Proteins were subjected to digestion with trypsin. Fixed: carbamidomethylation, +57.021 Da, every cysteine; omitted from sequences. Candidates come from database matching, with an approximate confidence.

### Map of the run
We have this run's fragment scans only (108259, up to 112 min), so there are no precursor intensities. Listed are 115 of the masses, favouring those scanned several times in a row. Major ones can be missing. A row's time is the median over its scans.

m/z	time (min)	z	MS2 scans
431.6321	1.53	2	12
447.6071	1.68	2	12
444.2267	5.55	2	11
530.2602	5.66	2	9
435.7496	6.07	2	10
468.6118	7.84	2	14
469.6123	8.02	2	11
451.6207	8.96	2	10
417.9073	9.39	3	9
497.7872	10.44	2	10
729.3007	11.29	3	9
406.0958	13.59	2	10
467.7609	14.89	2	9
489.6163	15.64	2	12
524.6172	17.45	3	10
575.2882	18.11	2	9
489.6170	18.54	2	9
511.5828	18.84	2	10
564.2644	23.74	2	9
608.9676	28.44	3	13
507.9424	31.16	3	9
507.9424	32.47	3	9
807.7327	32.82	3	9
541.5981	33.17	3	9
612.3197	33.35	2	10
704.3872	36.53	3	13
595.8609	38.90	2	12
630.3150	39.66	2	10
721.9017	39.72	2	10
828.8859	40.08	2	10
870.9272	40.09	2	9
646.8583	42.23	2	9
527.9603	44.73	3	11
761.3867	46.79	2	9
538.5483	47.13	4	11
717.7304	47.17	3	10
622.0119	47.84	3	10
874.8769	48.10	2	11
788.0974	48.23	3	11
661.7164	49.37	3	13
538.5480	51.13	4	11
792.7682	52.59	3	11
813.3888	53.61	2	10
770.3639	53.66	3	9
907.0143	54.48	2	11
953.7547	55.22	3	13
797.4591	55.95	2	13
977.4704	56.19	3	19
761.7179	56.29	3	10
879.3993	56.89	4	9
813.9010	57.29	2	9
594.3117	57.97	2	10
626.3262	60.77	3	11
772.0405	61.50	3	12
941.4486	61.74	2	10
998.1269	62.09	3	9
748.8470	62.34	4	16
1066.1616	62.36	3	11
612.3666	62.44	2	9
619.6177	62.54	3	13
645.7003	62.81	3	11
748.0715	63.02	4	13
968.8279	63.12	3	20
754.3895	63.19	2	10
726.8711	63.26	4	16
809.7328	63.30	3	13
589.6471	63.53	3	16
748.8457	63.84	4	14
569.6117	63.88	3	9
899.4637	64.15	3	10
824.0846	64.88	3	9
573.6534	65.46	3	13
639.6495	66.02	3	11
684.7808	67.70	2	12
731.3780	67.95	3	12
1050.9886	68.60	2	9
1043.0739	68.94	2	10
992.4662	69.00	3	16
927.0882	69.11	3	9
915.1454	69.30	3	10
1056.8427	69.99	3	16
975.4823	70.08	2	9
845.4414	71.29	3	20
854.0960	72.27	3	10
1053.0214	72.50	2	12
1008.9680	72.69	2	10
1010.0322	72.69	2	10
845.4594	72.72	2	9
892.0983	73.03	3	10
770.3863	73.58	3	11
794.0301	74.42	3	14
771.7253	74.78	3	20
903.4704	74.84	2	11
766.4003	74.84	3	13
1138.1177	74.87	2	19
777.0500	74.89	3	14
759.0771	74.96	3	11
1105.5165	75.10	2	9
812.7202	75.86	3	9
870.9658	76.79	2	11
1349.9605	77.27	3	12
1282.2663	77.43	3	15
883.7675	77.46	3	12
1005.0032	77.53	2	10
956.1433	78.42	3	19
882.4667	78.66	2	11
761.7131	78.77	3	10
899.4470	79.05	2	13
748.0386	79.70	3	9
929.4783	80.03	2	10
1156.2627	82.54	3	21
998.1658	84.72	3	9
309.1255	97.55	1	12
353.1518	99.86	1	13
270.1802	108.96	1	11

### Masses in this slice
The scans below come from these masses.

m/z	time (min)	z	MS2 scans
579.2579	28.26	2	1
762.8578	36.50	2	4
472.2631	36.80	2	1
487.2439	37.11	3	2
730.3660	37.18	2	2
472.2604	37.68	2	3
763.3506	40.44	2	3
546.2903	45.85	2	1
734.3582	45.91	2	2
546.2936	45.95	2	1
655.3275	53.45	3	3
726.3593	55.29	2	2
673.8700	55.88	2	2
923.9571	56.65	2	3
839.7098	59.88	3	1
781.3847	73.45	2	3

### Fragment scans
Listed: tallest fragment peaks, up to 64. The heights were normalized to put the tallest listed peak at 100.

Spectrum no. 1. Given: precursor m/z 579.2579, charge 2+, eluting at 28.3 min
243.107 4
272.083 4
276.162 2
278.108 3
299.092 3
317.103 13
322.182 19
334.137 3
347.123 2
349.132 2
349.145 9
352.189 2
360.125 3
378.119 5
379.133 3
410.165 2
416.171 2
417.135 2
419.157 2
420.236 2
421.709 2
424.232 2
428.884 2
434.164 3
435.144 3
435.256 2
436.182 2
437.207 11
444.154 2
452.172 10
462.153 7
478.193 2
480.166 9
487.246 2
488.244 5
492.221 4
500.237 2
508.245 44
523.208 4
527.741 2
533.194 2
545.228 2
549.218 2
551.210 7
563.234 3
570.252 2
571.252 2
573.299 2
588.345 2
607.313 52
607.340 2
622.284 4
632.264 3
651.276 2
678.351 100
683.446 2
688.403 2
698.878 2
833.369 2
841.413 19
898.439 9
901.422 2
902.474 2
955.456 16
Interpreted peaks: {"y(2)": 322.182, "y(3)": 437.207, "y(4)": 508.245, "y(5)": 607.313, "y(6)": 678.351, "y(7)": 841.413, "y(8)": 898.439, "y(9)": 955.456, "b(4)": 317.103, "b(5)": 480.166, "b(6)": 551.210, "b(4)-H2O": 299.092, "b(5)-H2O": 462.153, "b(6)-H2O": 533.194, "b(7)-H2O": 632.264, "a(5)": 452.172, "a(6)": 523.208, "parent-H2O^2+": 570.252, "int GGY": 278.108, "int ADF": 334.137, "int GGYA": 349.145}
Candidate sequences:
- SDGGYAVADFR: 99%

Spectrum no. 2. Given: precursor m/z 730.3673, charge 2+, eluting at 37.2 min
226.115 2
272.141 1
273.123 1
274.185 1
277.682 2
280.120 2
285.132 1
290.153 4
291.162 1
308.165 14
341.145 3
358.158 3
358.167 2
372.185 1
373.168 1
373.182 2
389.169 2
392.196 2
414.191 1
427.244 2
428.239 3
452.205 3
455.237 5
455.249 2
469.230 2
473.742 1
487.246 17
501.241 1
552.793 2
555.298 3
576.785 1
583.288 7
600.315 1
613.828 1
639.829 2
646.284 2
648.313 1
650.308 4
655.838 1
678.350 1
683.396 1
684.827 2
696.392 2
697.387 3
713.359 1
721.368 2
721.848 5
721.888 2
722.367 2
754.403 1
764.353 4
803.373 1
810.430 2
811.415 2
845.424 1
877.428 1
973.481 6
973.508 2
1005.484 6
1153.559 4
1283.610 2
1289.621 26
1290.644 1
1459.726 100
Interpreted peaks: {"y(4)": 487.246, "y(5)": 650.308, "y(6)": 764.353, "y(7)": 877.428, "y(8)": 1005.484, "y(9)^2+": 576.785, "y(10)": 1289.621, "b(3)": 308.165, "b(4)": 455.237, "b(5)": 583.288, "b(7)": 810.430, "b(8)": 973.481, "y(3)-H2O": 372.185, "y(3)-NH3": 373.168, "y(4)-H2O": 469.230, "b(3)-H2O": 290.153, "b(11)-H2O^2+": 648.313, "a(4)": 427.244, "a(5)": 555.298, "parent-H2O^2+": 721.368, "parent-NH3^2+": 721.848, "parent": 1459.726, "int PQD": 341.145}
Candidate sequences:
- GLHFQINYPQDK: 99%

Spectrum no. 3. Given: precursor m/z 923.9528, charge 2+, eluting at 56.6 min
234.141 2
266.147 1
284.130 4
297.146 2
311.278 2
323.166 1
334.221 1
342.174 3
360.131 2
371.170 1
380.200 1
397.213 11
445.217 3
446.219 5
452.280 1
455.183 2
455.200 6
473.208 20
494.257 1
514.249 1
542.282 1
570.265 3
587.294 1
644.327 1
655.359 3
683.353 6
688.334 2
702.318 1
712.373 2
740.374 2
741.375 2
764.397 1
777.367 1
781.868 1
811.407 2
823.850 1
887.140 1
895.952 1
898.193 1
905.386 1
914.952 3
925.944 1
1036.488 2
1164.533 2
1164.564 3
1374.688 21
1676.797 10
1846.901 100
Interpreted peaks: {"y(2)": 234.141, "y(9)": 1036.488, "y(11)": 1164.564, "y(13)": 1374.688, "y(15)^2+": 781.868, "y(17)": 1676.797, "b(5)": 342.174, "b(6)": 473.208, "b(7)": 570.265, "b(8)": 683.353, "b(9)": 740.374, "b(10)": 811.407, "y(8)-H2O": 905.386, "b(6)-H2O": 455.200, "a(6)": 445.217, "a(8)": 655.359, "a(9)": 712.373, "parent-H2O^2+": 914.952, "parent": 1846.901, "int PIGAI": 452.280}
Candidate sequences:
- GLGGGMPIGAICATEEVSK: 99%

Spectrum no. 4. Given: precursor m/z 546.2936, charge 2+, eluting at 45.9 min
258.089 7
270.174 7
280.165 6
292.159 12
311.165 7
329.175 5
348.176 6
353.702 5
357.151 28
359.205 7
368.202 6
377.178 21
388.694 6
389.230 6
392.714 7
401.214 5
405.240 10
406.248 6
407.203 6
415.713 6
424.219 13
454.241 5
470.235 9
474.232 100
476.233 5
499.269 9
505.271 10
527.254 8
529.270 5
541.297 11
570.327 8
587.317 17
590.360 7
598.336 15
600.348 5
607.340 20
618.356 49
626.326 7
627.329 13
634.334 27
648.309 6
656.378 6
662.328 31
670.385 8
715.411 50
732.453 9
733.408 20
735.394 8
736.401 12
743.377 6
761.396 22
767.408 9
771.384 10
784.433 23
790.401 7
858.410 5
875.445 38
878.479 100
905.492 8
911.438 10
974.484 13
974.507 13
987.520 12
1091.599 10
Interpreted peaks: {"y(4)": 474.232, "y(5)": 587.317, "y(7)": 878.479, "b(3)": 377.178, "b(4)": 505.271, "b(5)": 618.356, "b(6)": 715.411, "b(7)": 875.445, "b(8)": 974.507, "b(5)-H2O": 600.348, "b(7)-NH3": 858.410, "a(5)": 590.360, "int PC": 258.089, "int KLPC": 499.269}
Candidate sequences:
- NVYKLPCVV: 99%

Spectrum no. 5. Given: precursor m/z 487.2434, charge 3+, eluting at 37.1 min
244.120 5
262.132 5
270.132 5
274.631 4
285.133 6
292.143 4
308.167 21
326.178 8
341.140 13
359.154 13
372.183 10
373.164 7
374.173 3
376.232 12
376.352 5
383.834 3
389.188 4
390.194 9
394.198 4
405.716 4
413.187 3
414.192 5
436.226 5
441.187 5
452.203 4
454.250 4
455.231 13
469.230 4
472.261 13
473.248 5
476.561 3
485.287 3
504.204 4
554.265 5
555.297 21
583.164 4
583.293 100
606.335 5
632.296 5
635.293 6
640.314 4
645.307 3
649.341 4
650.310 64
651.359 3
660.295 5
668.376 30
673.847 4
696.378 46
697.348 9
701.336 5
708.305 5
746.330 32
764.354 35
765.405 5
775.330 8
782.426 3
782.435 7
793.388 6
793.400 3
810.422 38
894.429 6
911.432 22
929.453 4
Same neutral mass as scan 2, in a different charge state and at about the same time. Shared peaks include that scan's b(3), b(4), b(5), b(7), y(5) and y(6).
Interpreted peaks: {"y(3)": 390.194, "y(5)": 650.310, "y(6)": 764.354, "y(10)^2+": 645.307, "b(3)": 308.167, "b(4)": 455.231, "b(5)": 583.293, "b(6)": 696.378, "b(7)": 810.422, "b(7)^2+": 405.716, "y(3)-H2O": 372.183, "y(3)-NH3": 373.164, "y(4)-H2O": 469.230, "y(5)-H2O": 632.296, "y(6)-H2O": 746.330, "y(6)-NH3^2+": 374.173, "b(7)-NH3": 793.400, "a(5)": 555.297, "a(7)": 782.426, "int HF": 285.133, "int PQD": 341.140, "int HFQ": 413.187, "int YPQD": 504.204}
Candidate sequences:
- GLHFQINYPQDK: 99%

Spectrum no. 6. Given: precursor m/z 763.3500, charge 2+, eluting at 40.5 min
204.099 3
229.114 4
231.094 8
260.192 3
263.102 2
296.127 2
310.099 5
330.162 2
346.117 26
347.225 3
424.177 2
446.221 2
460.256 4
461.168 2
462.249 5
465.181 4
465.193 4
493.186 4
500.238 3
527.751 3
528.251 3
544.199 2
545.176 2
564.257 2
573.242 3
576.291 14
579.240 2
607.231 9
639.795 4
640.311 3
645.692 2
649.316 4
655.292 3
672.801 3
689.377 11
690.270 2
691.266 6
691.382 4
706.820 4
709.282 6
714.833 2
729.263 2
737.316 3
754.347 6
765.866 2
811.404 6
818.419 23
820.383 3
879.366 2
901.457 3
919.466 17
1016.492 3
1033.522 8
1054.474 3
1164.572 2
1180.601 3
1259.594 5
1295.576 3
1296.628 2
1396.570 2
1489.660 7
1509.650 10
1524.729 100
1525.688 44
Interpreted peaks: {"y(2)": 260.192, "y(3)": 347.225, "y(4)": 462.249, "y(5)": 576.291, "y(6)": 689.377, "y(7)": 818.419, "y(8)": 919.466, "y(9)": 1033.522, "y(10)": 1180.601, "y(11)": 1295.576, "b(2)": 231.094, "b(3)": 346.117, "b(4)": 493.186, "b(5)": 607.231, "y(8)-H2O": 901.457, "y(9)-NH3": 1016.492, "y(11)-NH3^2+": 639.795, "b(6)-H2O": 690.270, "b(6)-NH3": 691.266, "a(4)": 465.193, "parent-H2O^2+": 754.347, "parent": 1525.688}
Candidate sequences:
- TEDFNTQ(deam)LNDSLK: 99%

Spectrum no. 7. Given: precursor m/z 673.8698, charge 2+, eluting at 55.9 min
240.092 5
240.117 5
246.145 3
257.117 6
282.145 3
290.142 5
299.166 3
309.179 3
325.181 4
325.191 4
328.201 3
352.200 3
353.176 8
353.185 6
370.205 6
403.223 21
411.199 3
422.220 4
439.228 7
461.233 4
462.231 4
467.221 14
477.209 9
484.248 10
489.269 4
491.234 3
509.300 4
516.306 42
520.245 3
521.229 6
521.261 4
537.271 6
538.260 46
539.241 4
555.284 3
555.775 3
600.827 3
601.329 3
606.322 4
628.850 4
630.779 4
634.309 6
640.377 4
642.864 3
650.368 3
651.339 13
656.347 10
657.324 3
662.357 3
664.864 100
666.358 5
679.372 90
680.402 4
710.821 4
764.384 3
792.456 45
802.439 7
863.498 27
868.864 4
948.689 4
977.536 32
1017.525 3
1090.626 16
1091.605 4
Interpreted peaks: {"y(2)": 290.142, "y(3)": 403.223, "y(4)": 516.306, "y(5)": 679.372, "y(6)": 792.456, "y(7)": 863.498, "y(8)": 977.536, "y(8)^2+": 489.269, "y(9)": 1090.626, "b(3)": 370.205, "b(4)": 484.248, "b(5)": 555.284, "y(5)-NH3": 662.357, "y(10)-H2O^2+": 600.827, "y(10)-NH3^2+": 601.329, "b(2)-NH3": 240.092, "b(3)-H2O": 352.200, "b(3)-NH3": 353.185, "b(4)-NH3": 467.221, "b(5)-H2O": 537.271, "b(5)-NH3": 538.260, "b(6)-H2O": 650.368, "b(6)-NH3": 651.339, "parent-H2O^2+": 664.864, "int NALY": 462.231}
Candidate sequences:
- QQLNALYIIDR: 99%

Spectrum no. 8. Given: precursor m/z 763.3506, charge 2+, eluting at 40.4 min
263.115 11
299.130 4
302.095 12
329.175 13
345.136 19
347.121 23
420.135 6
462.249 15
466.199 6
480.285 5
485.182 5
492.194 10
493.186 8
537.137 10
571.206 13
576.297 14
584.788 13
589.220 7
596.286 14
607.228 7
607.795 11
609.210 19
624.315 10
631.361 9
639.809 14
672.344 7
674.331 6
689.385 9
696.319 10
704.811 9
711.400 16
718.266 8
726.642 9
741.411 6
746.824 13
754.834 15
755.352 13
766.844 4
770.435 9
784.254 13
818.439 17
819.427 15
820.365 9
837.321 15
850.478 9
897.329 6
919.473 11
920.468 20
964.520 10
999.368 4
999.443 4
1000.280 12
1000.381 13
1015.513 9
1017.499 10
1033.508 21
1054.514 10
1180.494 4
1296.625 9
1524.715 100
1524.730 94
The same precursor as scan 6 and at about the same time. Shared peaks include that scan's b(4), b(5), y(4), y(5), y(6), y(8) and y(9).
Interpreted peaks: {"y(4)": 462.249, "y(5)": 576.297, "y(6)": 689.385, "y(7)": 818.439, "y(8)": 919.473, "y(9)": 1033.508, "b(4)": 493.186, "b(5)": 607.228, "b(7)": 837.321, "y(6)-NH3": 672.344, "y(9)-H2O": 1015.513, "y(11)-NH3^2+": 639.809, "b(5)-H2O": 589.220, "parent-NH3^2+": 754.834, "int NTQ(deam)": 345.136}
Candidate sequences:
- TEDFNTQ(deam)LNDSLK: 95%

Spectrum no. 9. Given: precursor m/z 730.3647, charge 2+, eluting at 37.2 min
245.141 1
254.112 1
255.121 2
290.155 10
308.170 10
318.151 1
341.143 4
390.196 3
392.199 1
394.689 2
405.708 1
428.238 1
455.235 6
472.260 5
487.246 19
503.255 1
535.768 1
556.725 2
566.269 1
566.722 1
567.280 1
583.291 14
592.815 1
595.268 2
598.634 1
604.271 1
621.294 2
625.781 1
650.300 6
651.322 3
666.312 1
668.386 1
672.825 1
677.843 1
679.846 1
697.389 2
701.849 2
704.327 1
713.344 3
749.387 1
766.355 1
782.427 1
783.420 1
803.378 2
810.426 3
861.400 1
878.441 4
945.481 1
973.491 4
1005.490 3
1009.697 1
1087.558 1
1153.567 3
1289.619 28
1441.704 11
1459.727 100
The same precursor as scan 2 and at about the same time. The peaks in common include scan 2's b(4), b(5), b(7), b(8), y(4), y(5), y(8) and y(10).
Interpreted peaks: {"y(3)": 390.196, "y(4)": 487.246, "y(5)": 650.300, "y(8)": 1005.490, "y(8)^2+": 503.255, "y(10)": 1289.619, "y(11)^2+": 701.849, "b(3)": 308.170, "b(4)": 455.235, "b(5)": 583.291, "b(7)": 810.426, "b(7)^2+": 405.708, "b(8)": 973.491, "b(9)^2+": 535.768, "b(3)-H2O": 290.155, "b(5)-NH3": 566.269, "a(7)": 782.427, "a(8)": 945.481, "parent": 1459.727, "int PQD": 341.143}
Candidate sequences:
- GLHFQINYPQDK: 99%

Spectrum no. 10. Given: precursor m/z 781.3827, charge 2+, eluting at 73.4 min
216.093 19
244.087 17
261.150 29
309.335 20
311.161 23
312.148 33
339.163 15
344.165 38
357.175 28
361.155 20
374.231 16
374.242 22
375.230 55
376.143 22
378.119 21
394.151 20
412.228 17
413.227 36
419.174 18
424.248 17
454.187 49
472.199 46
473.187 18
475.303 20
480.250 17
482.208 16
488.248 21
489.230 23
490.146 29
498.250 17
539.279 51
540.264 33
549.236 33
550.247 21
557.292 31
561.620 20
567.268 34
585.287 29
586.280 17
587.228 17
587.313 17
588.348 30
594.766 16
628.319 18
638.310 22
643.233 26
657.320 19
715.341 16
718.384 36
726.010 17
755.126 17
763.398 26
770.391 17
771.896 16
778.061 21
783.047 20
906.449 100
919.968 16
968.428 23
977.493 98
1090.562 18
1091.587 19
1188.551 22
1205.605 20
Interpreted peaks: {"y(3)": 374.242, "y(6)": 718.384, "y(8)": 906.449, "y(9)": 977.493, "y(10)": 1090.562, "y(11)": 1205.605, "b(3)": 357.175, "b(4)": 472.199, "b(5)": 585.287, "b(11)": 1188.551, "b(3)-H2O": 339.163, "b(4)-H2O": 454.187, "b(5)-H2O": 567.268, "b(6)-H2O": 638.310, "a(5)": 557.292}
Candidate sequences:
- ENLDIAGMMNVLNK: 90%

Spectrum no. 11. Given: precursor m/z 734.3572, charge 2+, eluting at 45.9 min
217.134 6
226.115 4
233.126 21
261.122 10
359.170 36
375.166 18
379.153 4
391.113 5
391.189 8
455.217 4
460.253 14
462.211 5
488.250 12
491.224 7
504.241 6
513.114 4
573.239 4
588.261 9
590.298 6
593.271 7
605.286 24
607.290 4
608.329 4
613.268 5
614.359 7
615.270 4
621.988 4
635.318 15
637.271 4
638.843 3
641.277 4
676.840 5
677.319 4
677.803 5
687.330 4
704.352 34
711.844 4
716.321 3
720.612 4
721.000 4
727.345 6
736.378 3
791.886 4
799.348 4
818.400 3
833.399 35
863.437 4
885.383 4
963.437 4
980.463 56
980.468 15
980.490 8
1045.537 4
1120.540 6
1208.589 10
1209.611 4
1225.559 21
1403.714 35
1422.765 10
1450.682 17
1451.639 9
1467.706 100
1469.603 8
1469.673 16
Interpreted peaks: {"y(5)": 605.286, "y(6)": 704.352, "y(7)": 833.399, "y(8)": 980.468, "b(2)": 261.122, "b(3)": 375.166, "b(4)": 488.250, "b(5)": 635.318, "b(7)": 863.437, "y(5)-NH3": 588.261, "y(6)-NH3": 687.330, "y(8)-NH3": 963.437, "a(2)": 233.126, "a(4)": 460.253, "parent": 1467.706, "int NIFE": 504.241}
Candidate sequences:
- M(ox)INIFEVNETNK: 99%

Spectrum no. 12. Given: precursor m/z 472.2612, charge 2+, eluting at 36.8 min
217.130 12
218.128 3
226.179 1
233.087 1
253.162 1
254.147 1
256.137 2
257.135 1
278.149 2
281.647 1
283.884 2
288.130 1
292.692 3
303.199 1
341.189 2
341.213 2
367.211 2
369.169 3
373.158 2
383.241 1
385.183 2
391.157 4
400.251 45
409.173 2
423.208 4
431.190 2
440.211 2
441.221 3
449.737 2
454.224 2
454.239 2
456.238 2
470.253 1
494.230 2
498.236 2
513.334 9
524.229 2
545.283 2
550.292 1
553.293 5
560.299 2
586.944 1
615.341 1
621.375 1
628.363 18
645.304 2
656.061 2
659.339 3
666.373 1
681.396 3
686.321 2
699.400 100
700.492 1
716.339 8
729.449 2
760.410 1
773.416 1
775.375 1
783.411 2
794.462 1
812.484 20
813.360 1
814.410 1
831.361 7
Interpreted peaks: {"y(3)": 303.199, "y(4)": 400.251, "y(5)": 513.334, "y(6)": 628.363, "y(7)": 699.400, "y(8)": 812.484, "b(4)": 431.190, "y(7)-H2O": 681.396, "y(8)-H2O": 794.462, "a(2)": 217.130, "int PGV": 254.147}
Candidate sequences:
- MIADIPGVK: 99%

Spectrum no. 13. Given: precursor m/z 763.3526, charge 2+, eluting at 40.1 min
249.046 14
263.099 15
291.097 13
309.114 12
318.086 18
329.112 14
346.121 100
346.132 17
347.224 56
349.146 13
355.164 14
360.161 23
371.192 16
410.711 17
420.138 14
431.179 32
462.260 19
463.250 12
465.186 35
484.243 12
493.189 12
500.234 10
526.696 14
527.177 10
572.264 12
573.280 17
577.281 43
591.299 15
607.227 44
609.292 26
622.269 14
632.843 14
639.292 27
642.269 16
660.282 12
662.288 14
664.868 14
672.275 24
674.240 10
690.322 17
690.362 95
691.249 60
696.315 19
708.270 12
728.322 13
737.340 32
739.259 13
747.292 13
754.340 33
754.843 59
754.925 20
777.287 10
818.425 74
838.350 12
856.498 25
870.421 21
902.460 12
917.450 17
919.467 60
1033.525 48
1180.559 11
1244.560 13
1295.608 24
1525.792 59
The same precursor as scan 8 and at about the same time. A modification may sit on another residue here, which would move the fragments between the two sites. The peaks in common include that scan's b(4), b(5), y(4), y(7), y(8) and y(9).
Interpreted peaks: {"y(3)": 347.224, "y(4)": 462.260, "y(5)": 577.281, "y(6)": 690.362, "y(7)": 818.425, "y(8)": 919.467, "y(9)": 1033.525, "y(10)": 1180.559, "y(11)": 1295.608, "b(3)": 346.121, "b(4)": 493.189, "b(5)": 607.227, "b(6)": 708.270, "y(8)-NH3": 902.460, "y(11)-H2O^2+": 639.292, "b(6)-NH3": 691.249, "parent-H2O^2+": 754.340, "parent-NH3^2+": 754.843, "int DF": 263.099}
Candidate sequences:
- TEDFNTQLN(deam)DSLK: 98%

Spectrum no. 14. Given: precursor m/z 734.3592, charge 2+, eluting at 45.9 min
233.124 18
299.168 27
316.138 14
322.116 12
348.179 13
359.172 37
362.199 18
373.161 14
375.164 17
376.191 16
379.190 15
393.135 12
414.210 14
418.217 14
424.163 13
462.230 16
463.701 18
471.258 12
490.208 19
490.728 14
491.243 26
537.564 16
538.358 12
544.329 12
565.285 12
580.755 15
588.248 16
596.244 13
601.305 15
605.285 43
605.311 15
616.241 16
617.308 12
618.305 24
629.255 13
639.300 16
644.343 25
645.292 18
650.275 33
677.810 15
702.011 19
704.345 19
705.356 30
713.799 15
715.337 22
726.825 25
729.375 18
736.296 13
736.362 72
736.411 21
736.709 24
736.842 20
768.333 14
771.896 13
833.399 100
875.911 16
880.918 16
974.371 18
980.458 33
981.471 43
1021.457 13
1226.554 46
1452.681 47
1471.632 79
The same precursor as scan 11 and at about the same time. Shared peaks include that scan's b(3), y(5), y(6), y(7) and y(8).
Interpreted peaks: {"y(3)": 362.199, "y(4)": 491.243, "y(5)": 605.285, "y(6)": 704.345, "y(7)": 833.399, "y(8)": 980.458, "y(8)^2+": 490.728, "b(3)": 375.164, "y(5)-NH3": 588.248, "b(5)-H2O": 617.308, "b(5)-NH3": 618.305}
Candidate sequences:
- M(ox)INIFEVNETNK: 99%

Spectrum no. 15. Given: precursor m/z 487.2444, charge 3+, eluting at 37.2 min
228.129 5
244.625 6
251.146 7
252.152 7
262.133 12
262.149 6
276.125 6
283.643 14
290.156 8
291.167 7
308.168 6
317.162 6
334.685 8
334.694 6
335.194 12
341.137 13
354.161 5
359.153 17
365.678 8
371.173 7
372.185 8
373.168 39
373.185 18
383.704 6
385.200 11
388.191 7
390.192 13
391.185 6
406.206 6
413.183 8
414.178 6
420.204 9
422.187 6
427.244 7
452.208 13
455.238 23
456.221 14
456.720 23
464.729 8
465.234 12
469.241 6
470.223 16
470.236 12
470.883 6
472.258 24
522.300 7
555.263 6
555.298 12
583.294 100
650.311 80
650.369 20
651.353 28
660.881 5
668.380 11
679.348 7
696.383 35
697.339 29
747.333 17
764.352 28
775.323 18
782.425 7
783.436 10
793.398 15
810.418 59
The same precursor as scan 5 and at about the same time. The peaks in common include scan 5's b(3), b(4), b(5), b(6), b(7), y(3), y(5) and y(6).
Interpreted peaks: {"y(2)": 262.133, "y(3)": 390.192, "y(5)": 650.311, "y(6)": 764.352, "b(3)": 308.168, "b(4)": 455.238, "b(5)": 583.294, "b(6)": 696.383, "b(7)": 810.418, "y(3)-H2O": 372.185, "y(3)-NH3": 373.168, "y(4)-H2O": 469.241, "y(4)-NH3": 470.223, "y(6)-NH3": 747.333, "b(3)-H2O": 290.156, "b(6)-NH3": 679.348, "b(7)-NH3": 793.398, "a(4)": 427.244, "a(5)": 555.298, "a(6)": 668.380, "a(7)": 782.425, "int LH": 251.146}
Candidate sequences:
- GLHFQINYPQDK: 99%

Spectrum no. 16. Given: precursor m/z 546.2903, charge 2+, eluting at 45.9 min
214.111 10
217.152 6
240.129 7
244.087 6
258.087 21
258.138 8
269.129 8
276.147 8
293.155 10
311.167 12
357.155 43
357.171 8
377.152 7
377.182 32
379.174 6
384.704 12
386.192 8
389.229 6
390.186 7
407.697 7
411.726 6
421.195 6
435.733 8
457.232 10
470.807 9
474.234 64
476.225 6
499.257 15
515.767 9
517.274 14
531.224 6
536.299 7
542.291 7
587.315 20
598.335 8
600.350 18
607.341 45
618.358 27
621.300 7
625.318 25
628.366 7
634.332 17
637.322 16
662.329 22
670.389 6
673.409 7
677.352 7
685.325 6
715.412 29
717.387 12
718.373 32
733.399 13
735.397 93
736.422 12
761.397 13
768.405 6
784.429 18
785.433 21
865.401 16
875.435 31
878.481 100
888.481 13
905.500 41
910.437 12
The same precursor as scan 4 and at about the same time. Shared peaks include that scan's b(3), b(5), b(6), b(7), y(4), y(5) and y(7).
Interpreted peaks: {"y(2)": 217.152, "y(4)": 474.234, "y(5)": 587.315, "y(7)": 878.481, "b(3)": 377.182, "b(5)": 618.358, "b(6)": 715.412, "b(7)": 875.435, "b(5)-H2O": 600.350, "int PCV": 357.155}
Candidate sequences:
- NVYKLPCVV: 90%

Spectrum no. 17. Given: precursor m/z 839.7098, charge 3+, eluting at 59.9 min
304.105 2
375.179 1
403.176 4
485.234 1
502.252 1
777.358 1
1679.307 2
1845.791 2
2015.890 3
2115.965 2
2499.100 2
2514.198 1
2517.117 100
Interpreted peaks: {"y(16)": 1845.791, "y(18)": 2015.890, "b(4)": 403.176, "b(5)": 502.252, "parent": 2517.117}
Candidate sequences:
- TSDVVVAGEFDQGSDEENIQVLK with a calcium ion in place of two protons (+37.947 Da); the site is not settled: 40%

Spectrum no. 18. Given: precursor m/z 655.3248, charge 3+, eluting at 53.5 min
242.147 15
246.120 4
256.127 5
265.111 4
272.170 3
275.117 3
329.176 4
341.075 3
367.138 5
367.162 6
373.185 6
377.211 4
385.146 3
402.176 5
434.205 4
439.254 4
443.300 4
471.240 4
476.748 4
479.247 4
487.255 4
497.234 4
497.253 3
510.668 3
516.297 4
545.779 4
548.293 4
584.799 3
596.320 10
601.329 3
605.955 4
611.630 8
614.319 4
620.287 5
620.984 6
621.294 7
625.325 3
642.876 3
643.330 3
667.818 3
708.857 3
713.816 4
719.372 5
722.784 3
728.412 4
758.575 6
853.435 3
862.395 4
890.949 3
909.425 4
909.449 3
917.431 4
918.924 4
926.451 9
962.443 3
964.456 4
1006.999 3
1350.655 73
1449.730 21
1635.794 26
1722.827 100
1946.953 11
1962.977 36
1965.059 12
Interpreted peaks: {"y(4)": 620.287, "y(5)": 719.372, "y(7)": 962.443, "y(8)^2+": 545.779, "y(10)": 1350.655, "y(11)": 1449.730, "y(12)": 1635.794, "y(13)": 1722.827, "b(2)": 242.147, "b(3)": 329.176, "b(5)": 614.319, "y(14)-NH3^2+": 917.431, "b(4)-H2O": 497.253, "b(5)-H2O": 596.320, "int SWV": 373.185, "int QSW": 402.176}
Candidate sequences:
- IQSWVPYKENVWVCR: 99%

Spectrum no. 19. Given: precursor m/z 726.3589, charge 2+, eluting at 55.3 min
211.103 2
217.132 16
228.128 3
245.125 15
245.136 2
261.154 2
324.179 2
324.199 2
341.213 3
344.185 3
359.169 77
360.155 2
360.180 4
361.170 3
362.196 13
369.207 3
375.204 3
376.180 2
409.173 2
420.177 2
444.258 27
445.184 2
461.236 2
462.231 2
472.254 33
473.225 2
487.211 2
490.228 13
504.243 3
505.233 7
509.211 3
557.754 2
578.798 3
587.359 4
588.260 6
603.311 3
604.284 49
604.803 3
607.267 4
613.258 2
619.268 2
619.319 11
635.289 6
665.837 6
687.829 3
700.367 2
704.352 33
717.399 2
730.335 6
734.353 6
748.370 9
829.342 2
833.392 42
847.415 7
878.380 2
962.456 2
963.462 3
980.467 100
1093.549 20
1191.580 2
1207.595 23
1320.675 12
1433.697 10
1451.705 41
Relative to scan 11, this peptide measures about 16.00 Da lighter. Recurring here: scan 11's y(6), y(7) and y(8). Moved by the same mass: that scan's b(3) to 359.169, b(4) to 472.254, b(5) to 619.319.
Interpreted peaks: {"y(2)": 261.154, "y(3)": 362.196, "y(6)": 704.352, "y(7)": 833.392, "y(8)": 980.467, "y(9)": 1093.549, "y(10)": 1207.595, "y(11)": 1320.675, "b(2)": 245.136, "b(3)": 359.169, "b(4)": 472.254, "b(5)": 619.319, "b(6)": 748.370, "b(10)": 1191.580, "y(5)-NH3": 588.260, "y(8)-H2O": 962.456, "parent": 1451.705, "int FEVN": 490.228, "int NIFE": 504.243}
Candidate sequences:
- MINIFEVNETNK: 99%

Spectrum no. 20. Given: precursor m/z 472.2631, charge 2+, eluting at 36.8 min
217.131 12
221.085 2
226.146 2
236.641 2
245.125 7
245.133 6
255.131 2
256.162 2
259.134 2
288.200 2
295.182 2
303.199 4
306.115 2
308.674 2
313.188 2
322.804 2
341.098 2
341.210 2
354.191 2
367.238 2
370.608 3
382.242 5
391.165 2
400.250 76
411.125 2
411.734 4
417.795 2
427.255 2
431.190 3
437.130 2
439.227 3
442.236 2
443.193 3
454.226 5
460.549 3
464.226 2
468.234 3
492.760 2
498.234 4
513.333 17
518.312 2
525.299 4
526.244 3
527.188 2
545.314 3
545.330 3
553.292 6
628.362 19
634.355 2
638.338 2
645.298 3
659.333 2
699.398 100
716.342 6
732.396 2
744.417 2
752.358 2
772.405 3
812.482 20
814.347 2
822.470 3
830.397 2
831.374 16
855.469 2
Same precursor as scan 12 and at about the same time. Recurring here: that scan's b(4), y(3), y(4), y(5), y(6), y(7) and y(8).
Interpreted peaks: {"y(3)": 303.199, "y(4)": 400.250, "y(5)": 513.333, "y(6)": 628.362, "y(7)": 699.398, "y(8)": 812.482, "b(2)": 245.133, "b(4)": 431.190, "y(4)-H2O": 382.242, "a(2)": 217.131}
Candidate sequences:
- MIADIPGVK: 99%

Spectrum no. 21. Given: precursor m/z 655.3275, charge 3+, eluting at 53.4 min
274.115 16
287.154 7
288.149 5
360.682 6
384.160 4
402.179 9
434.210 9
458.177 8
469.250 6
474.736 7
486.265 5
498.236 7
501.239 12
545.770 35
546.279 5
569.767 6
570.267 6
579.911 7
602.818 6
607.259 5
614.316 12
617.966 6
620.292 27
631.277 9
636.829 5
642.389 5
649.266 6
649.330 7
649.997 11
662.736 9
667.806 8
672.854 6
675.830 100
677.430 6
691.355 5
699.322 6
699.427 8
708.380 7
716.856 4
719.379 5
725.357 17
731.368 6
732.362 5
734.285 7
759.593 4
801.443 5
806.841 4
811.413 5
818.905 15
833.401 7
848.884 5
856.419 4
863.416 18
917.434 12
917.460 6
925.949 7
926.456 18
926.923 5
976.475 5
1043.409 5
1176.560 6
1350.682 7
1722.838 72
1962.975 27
Same precursor as scan 18 and at about the same time. The peaks in common include scan 18's y(4), y(5), y(8)^2+, y(10) and y(13).
Interpreted peaks: {"y(3)": 434.210, "y(4)": 620.292, "y(5)": 719.379, "y(6)": 833.401, "y(8)^2+": 545.770, "y(10)": 1350.682, "y(10)^2+": 675.830, "y(11)^2+": 725.357, "y(13)": 1722.838, "y(14)^2+": 925.949, "b(11)^2+": 672.854, "y(11)-NH3^2+": 716.856, "y(14)-NH3^2+": 917.434, "b(4)-NH3": 498.236, "b(7)-H2O": 856.419, "b(10)-H2O^2+": 614.316, "parent-H2O^3+": 649.330, "int SW": 274.115, "int QSWV": 501.239, "int PYKENV": 731.368}
Candidate sequences:
- IQSWVPYKENVWVCR: 99%

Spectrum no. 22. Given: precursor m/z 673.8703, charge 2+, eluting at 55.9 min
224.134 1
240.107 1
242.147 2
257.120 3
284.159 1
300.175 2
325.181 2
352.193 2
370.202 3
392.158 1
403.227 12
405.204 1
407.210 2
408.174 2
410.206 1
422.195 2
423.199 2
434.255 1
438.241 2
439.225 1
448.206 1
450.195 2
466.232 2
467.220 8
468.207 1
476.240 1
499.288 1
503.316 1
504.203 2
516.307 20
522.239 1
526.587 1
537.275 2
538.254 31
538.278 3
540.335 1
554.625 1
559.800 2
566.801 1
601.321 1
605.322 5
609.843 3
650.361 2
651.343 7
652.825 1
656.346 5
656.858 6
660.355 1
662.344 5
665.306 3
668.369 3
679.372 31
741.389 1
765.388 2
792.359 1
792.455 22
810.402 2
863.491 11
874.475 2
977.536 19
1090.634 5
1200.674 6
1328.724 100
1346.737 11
The same precursor as scan 7 and at about the same time. Recurring here: that scan's b(3), y(3), y(4), y(5), y(6), y(7), y(8) and y(9).
Interpreted peaks: {"y(3)": 403.227, "y(4)": 516.307, "y(5)": 679.372, "y(6)": 792.455, "y(7)": 863.491, "y(8)": 977.536, "y(9)": 1090.634, "y(10)^2+": 609.843, "b(2)": 257.120, "b(3)": 370.202, "b(6)": 668.369, "y(4)-NH3": 499.288, "y(5)-NH3": 662.344, "y(10)-H2O": 1200.674, "y(10)-NH3^2+": 601.321, "b(3)-H2O": 352.193, "b(4)-H2O": 466.232, "b(4)-NH3": 467.220, "b(5)-H2O": 537.275, "b(5)-NH3": 538.254, "b(6)-H2O": 650.361, "b(6)-NH3": 651.343, "parent": 1346.737, "int QL": 242.147, "int LYII": 503.316}
Candidate sequences:
- QQLNALYIIDR: 99%

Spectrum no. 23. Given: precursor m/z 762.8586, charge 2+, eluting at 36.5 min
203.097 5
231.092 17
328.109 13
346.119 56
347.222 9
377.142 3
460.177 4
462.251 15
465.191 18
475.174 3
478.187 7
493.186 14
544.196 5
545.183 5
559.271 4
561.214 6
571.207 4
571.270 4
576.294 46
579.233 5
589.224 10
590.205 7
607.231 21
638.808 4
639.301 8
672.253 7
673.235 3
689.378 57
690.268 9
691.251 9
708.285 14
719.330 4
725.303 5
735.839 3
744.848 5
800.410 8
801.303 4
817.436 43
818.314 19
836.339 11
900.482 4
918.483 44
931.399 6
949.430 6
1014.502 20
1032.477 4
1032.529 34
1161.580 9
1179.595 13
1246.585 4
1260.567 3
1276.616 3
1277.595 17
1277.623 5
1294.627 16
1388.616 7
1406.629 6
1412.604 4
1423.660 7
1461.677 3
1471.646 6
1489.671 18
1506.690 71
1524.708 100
Against scan 6, the neutral mass is about 0.98 Da lighter. The peaks in common include scan 6's b(2), b(3), b(4), b(5), y(3), y(4), y(5) and y(6). Shifted by that mass: that scan's y(7) to 817.436, y(8) to 918.483, y(9) to 1032.529, y(10) to 1179.595.
Interpreted peaks: {"y(3)": 347.222, "y(4)": 462.251, "y(5)": 576.294, "y(6)": 689.378, "y(7)": 817.436, "y(8)": 918.483, "y(9)": 1032.529, "y(10)": 1179.595, "y(11)": 1294.627, "y(12)": 1423.660, "b(2)": 231.092, "b(3)": 346.119, "b(4)": 493.186, "b(5)": 607.231, "b(6)": 708.285, "b(7)": 836.339, "b(8)": 949.430, "y(5)-NH3": 559.271, "y(7)-NH3": 800.410, "y(8)-H2O": 900.482, "y(9)-H2O": 1014.502, "y(10)-H2O": 1161.580, "y(11)-H2O": 1276.616, "y(11)-NH3": 1277.595, "y(11)-H2O^2+": 638.808, "y(11)-NH3^2+": 639.301, "y(12)-NH3": 1406.629, "b(3)-H2O": 328.109, "b(4)-H2O": 475.174, "b(5)-H2O": 589.224, "b(5)-NH3": 590.205, "b(6)-H2O": 690.268, "b(6)-NH3": 691.251, "b(7)-H2O": 818.314, "b(8)-H2O": 931.399, "a(5)": 579.233, "parent": 1524.708, "int DFN": 377.142, "int DFNT": 478.187}
Candidate sequences:
- TEDFNTQLNDSLK: 99%

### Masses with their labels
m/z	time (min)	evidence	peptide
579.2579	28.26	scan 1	SDGGYAVADFR
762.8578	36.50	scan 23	TEDFNTQLNDSLK
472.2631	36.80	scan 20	MIADIPGVK
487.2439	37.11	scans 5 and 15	GLHFQINYPQDK
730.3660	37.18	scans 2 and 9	GLHFQINYPQDK
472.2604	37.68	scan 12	MIADIPGVK
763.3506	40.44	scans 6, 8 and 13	TEDFNTQ(deam)LNDSLK
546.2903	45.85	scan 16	NVYKLPCVV
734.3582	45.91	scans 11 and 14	M(ox)INIFEVNETNK
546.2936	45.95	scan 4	NVYKLPCVV
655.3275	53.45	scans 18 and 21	IQSWVPYKENVWVCR
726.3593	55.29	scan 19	MINIFEVNETNK
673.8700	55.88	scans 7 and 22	QQLNALYIIDR
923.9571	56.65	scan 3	GLGGGMPIGAICATEEVSK
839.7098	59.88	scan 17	TSDVVVAGEFDQGSDEENIQVLK, carrying a calcium ion in place of two protons (+37.947 Da) at an undetermined site (only a guess)
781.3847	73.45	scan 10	ENLDIAGMMNVLNK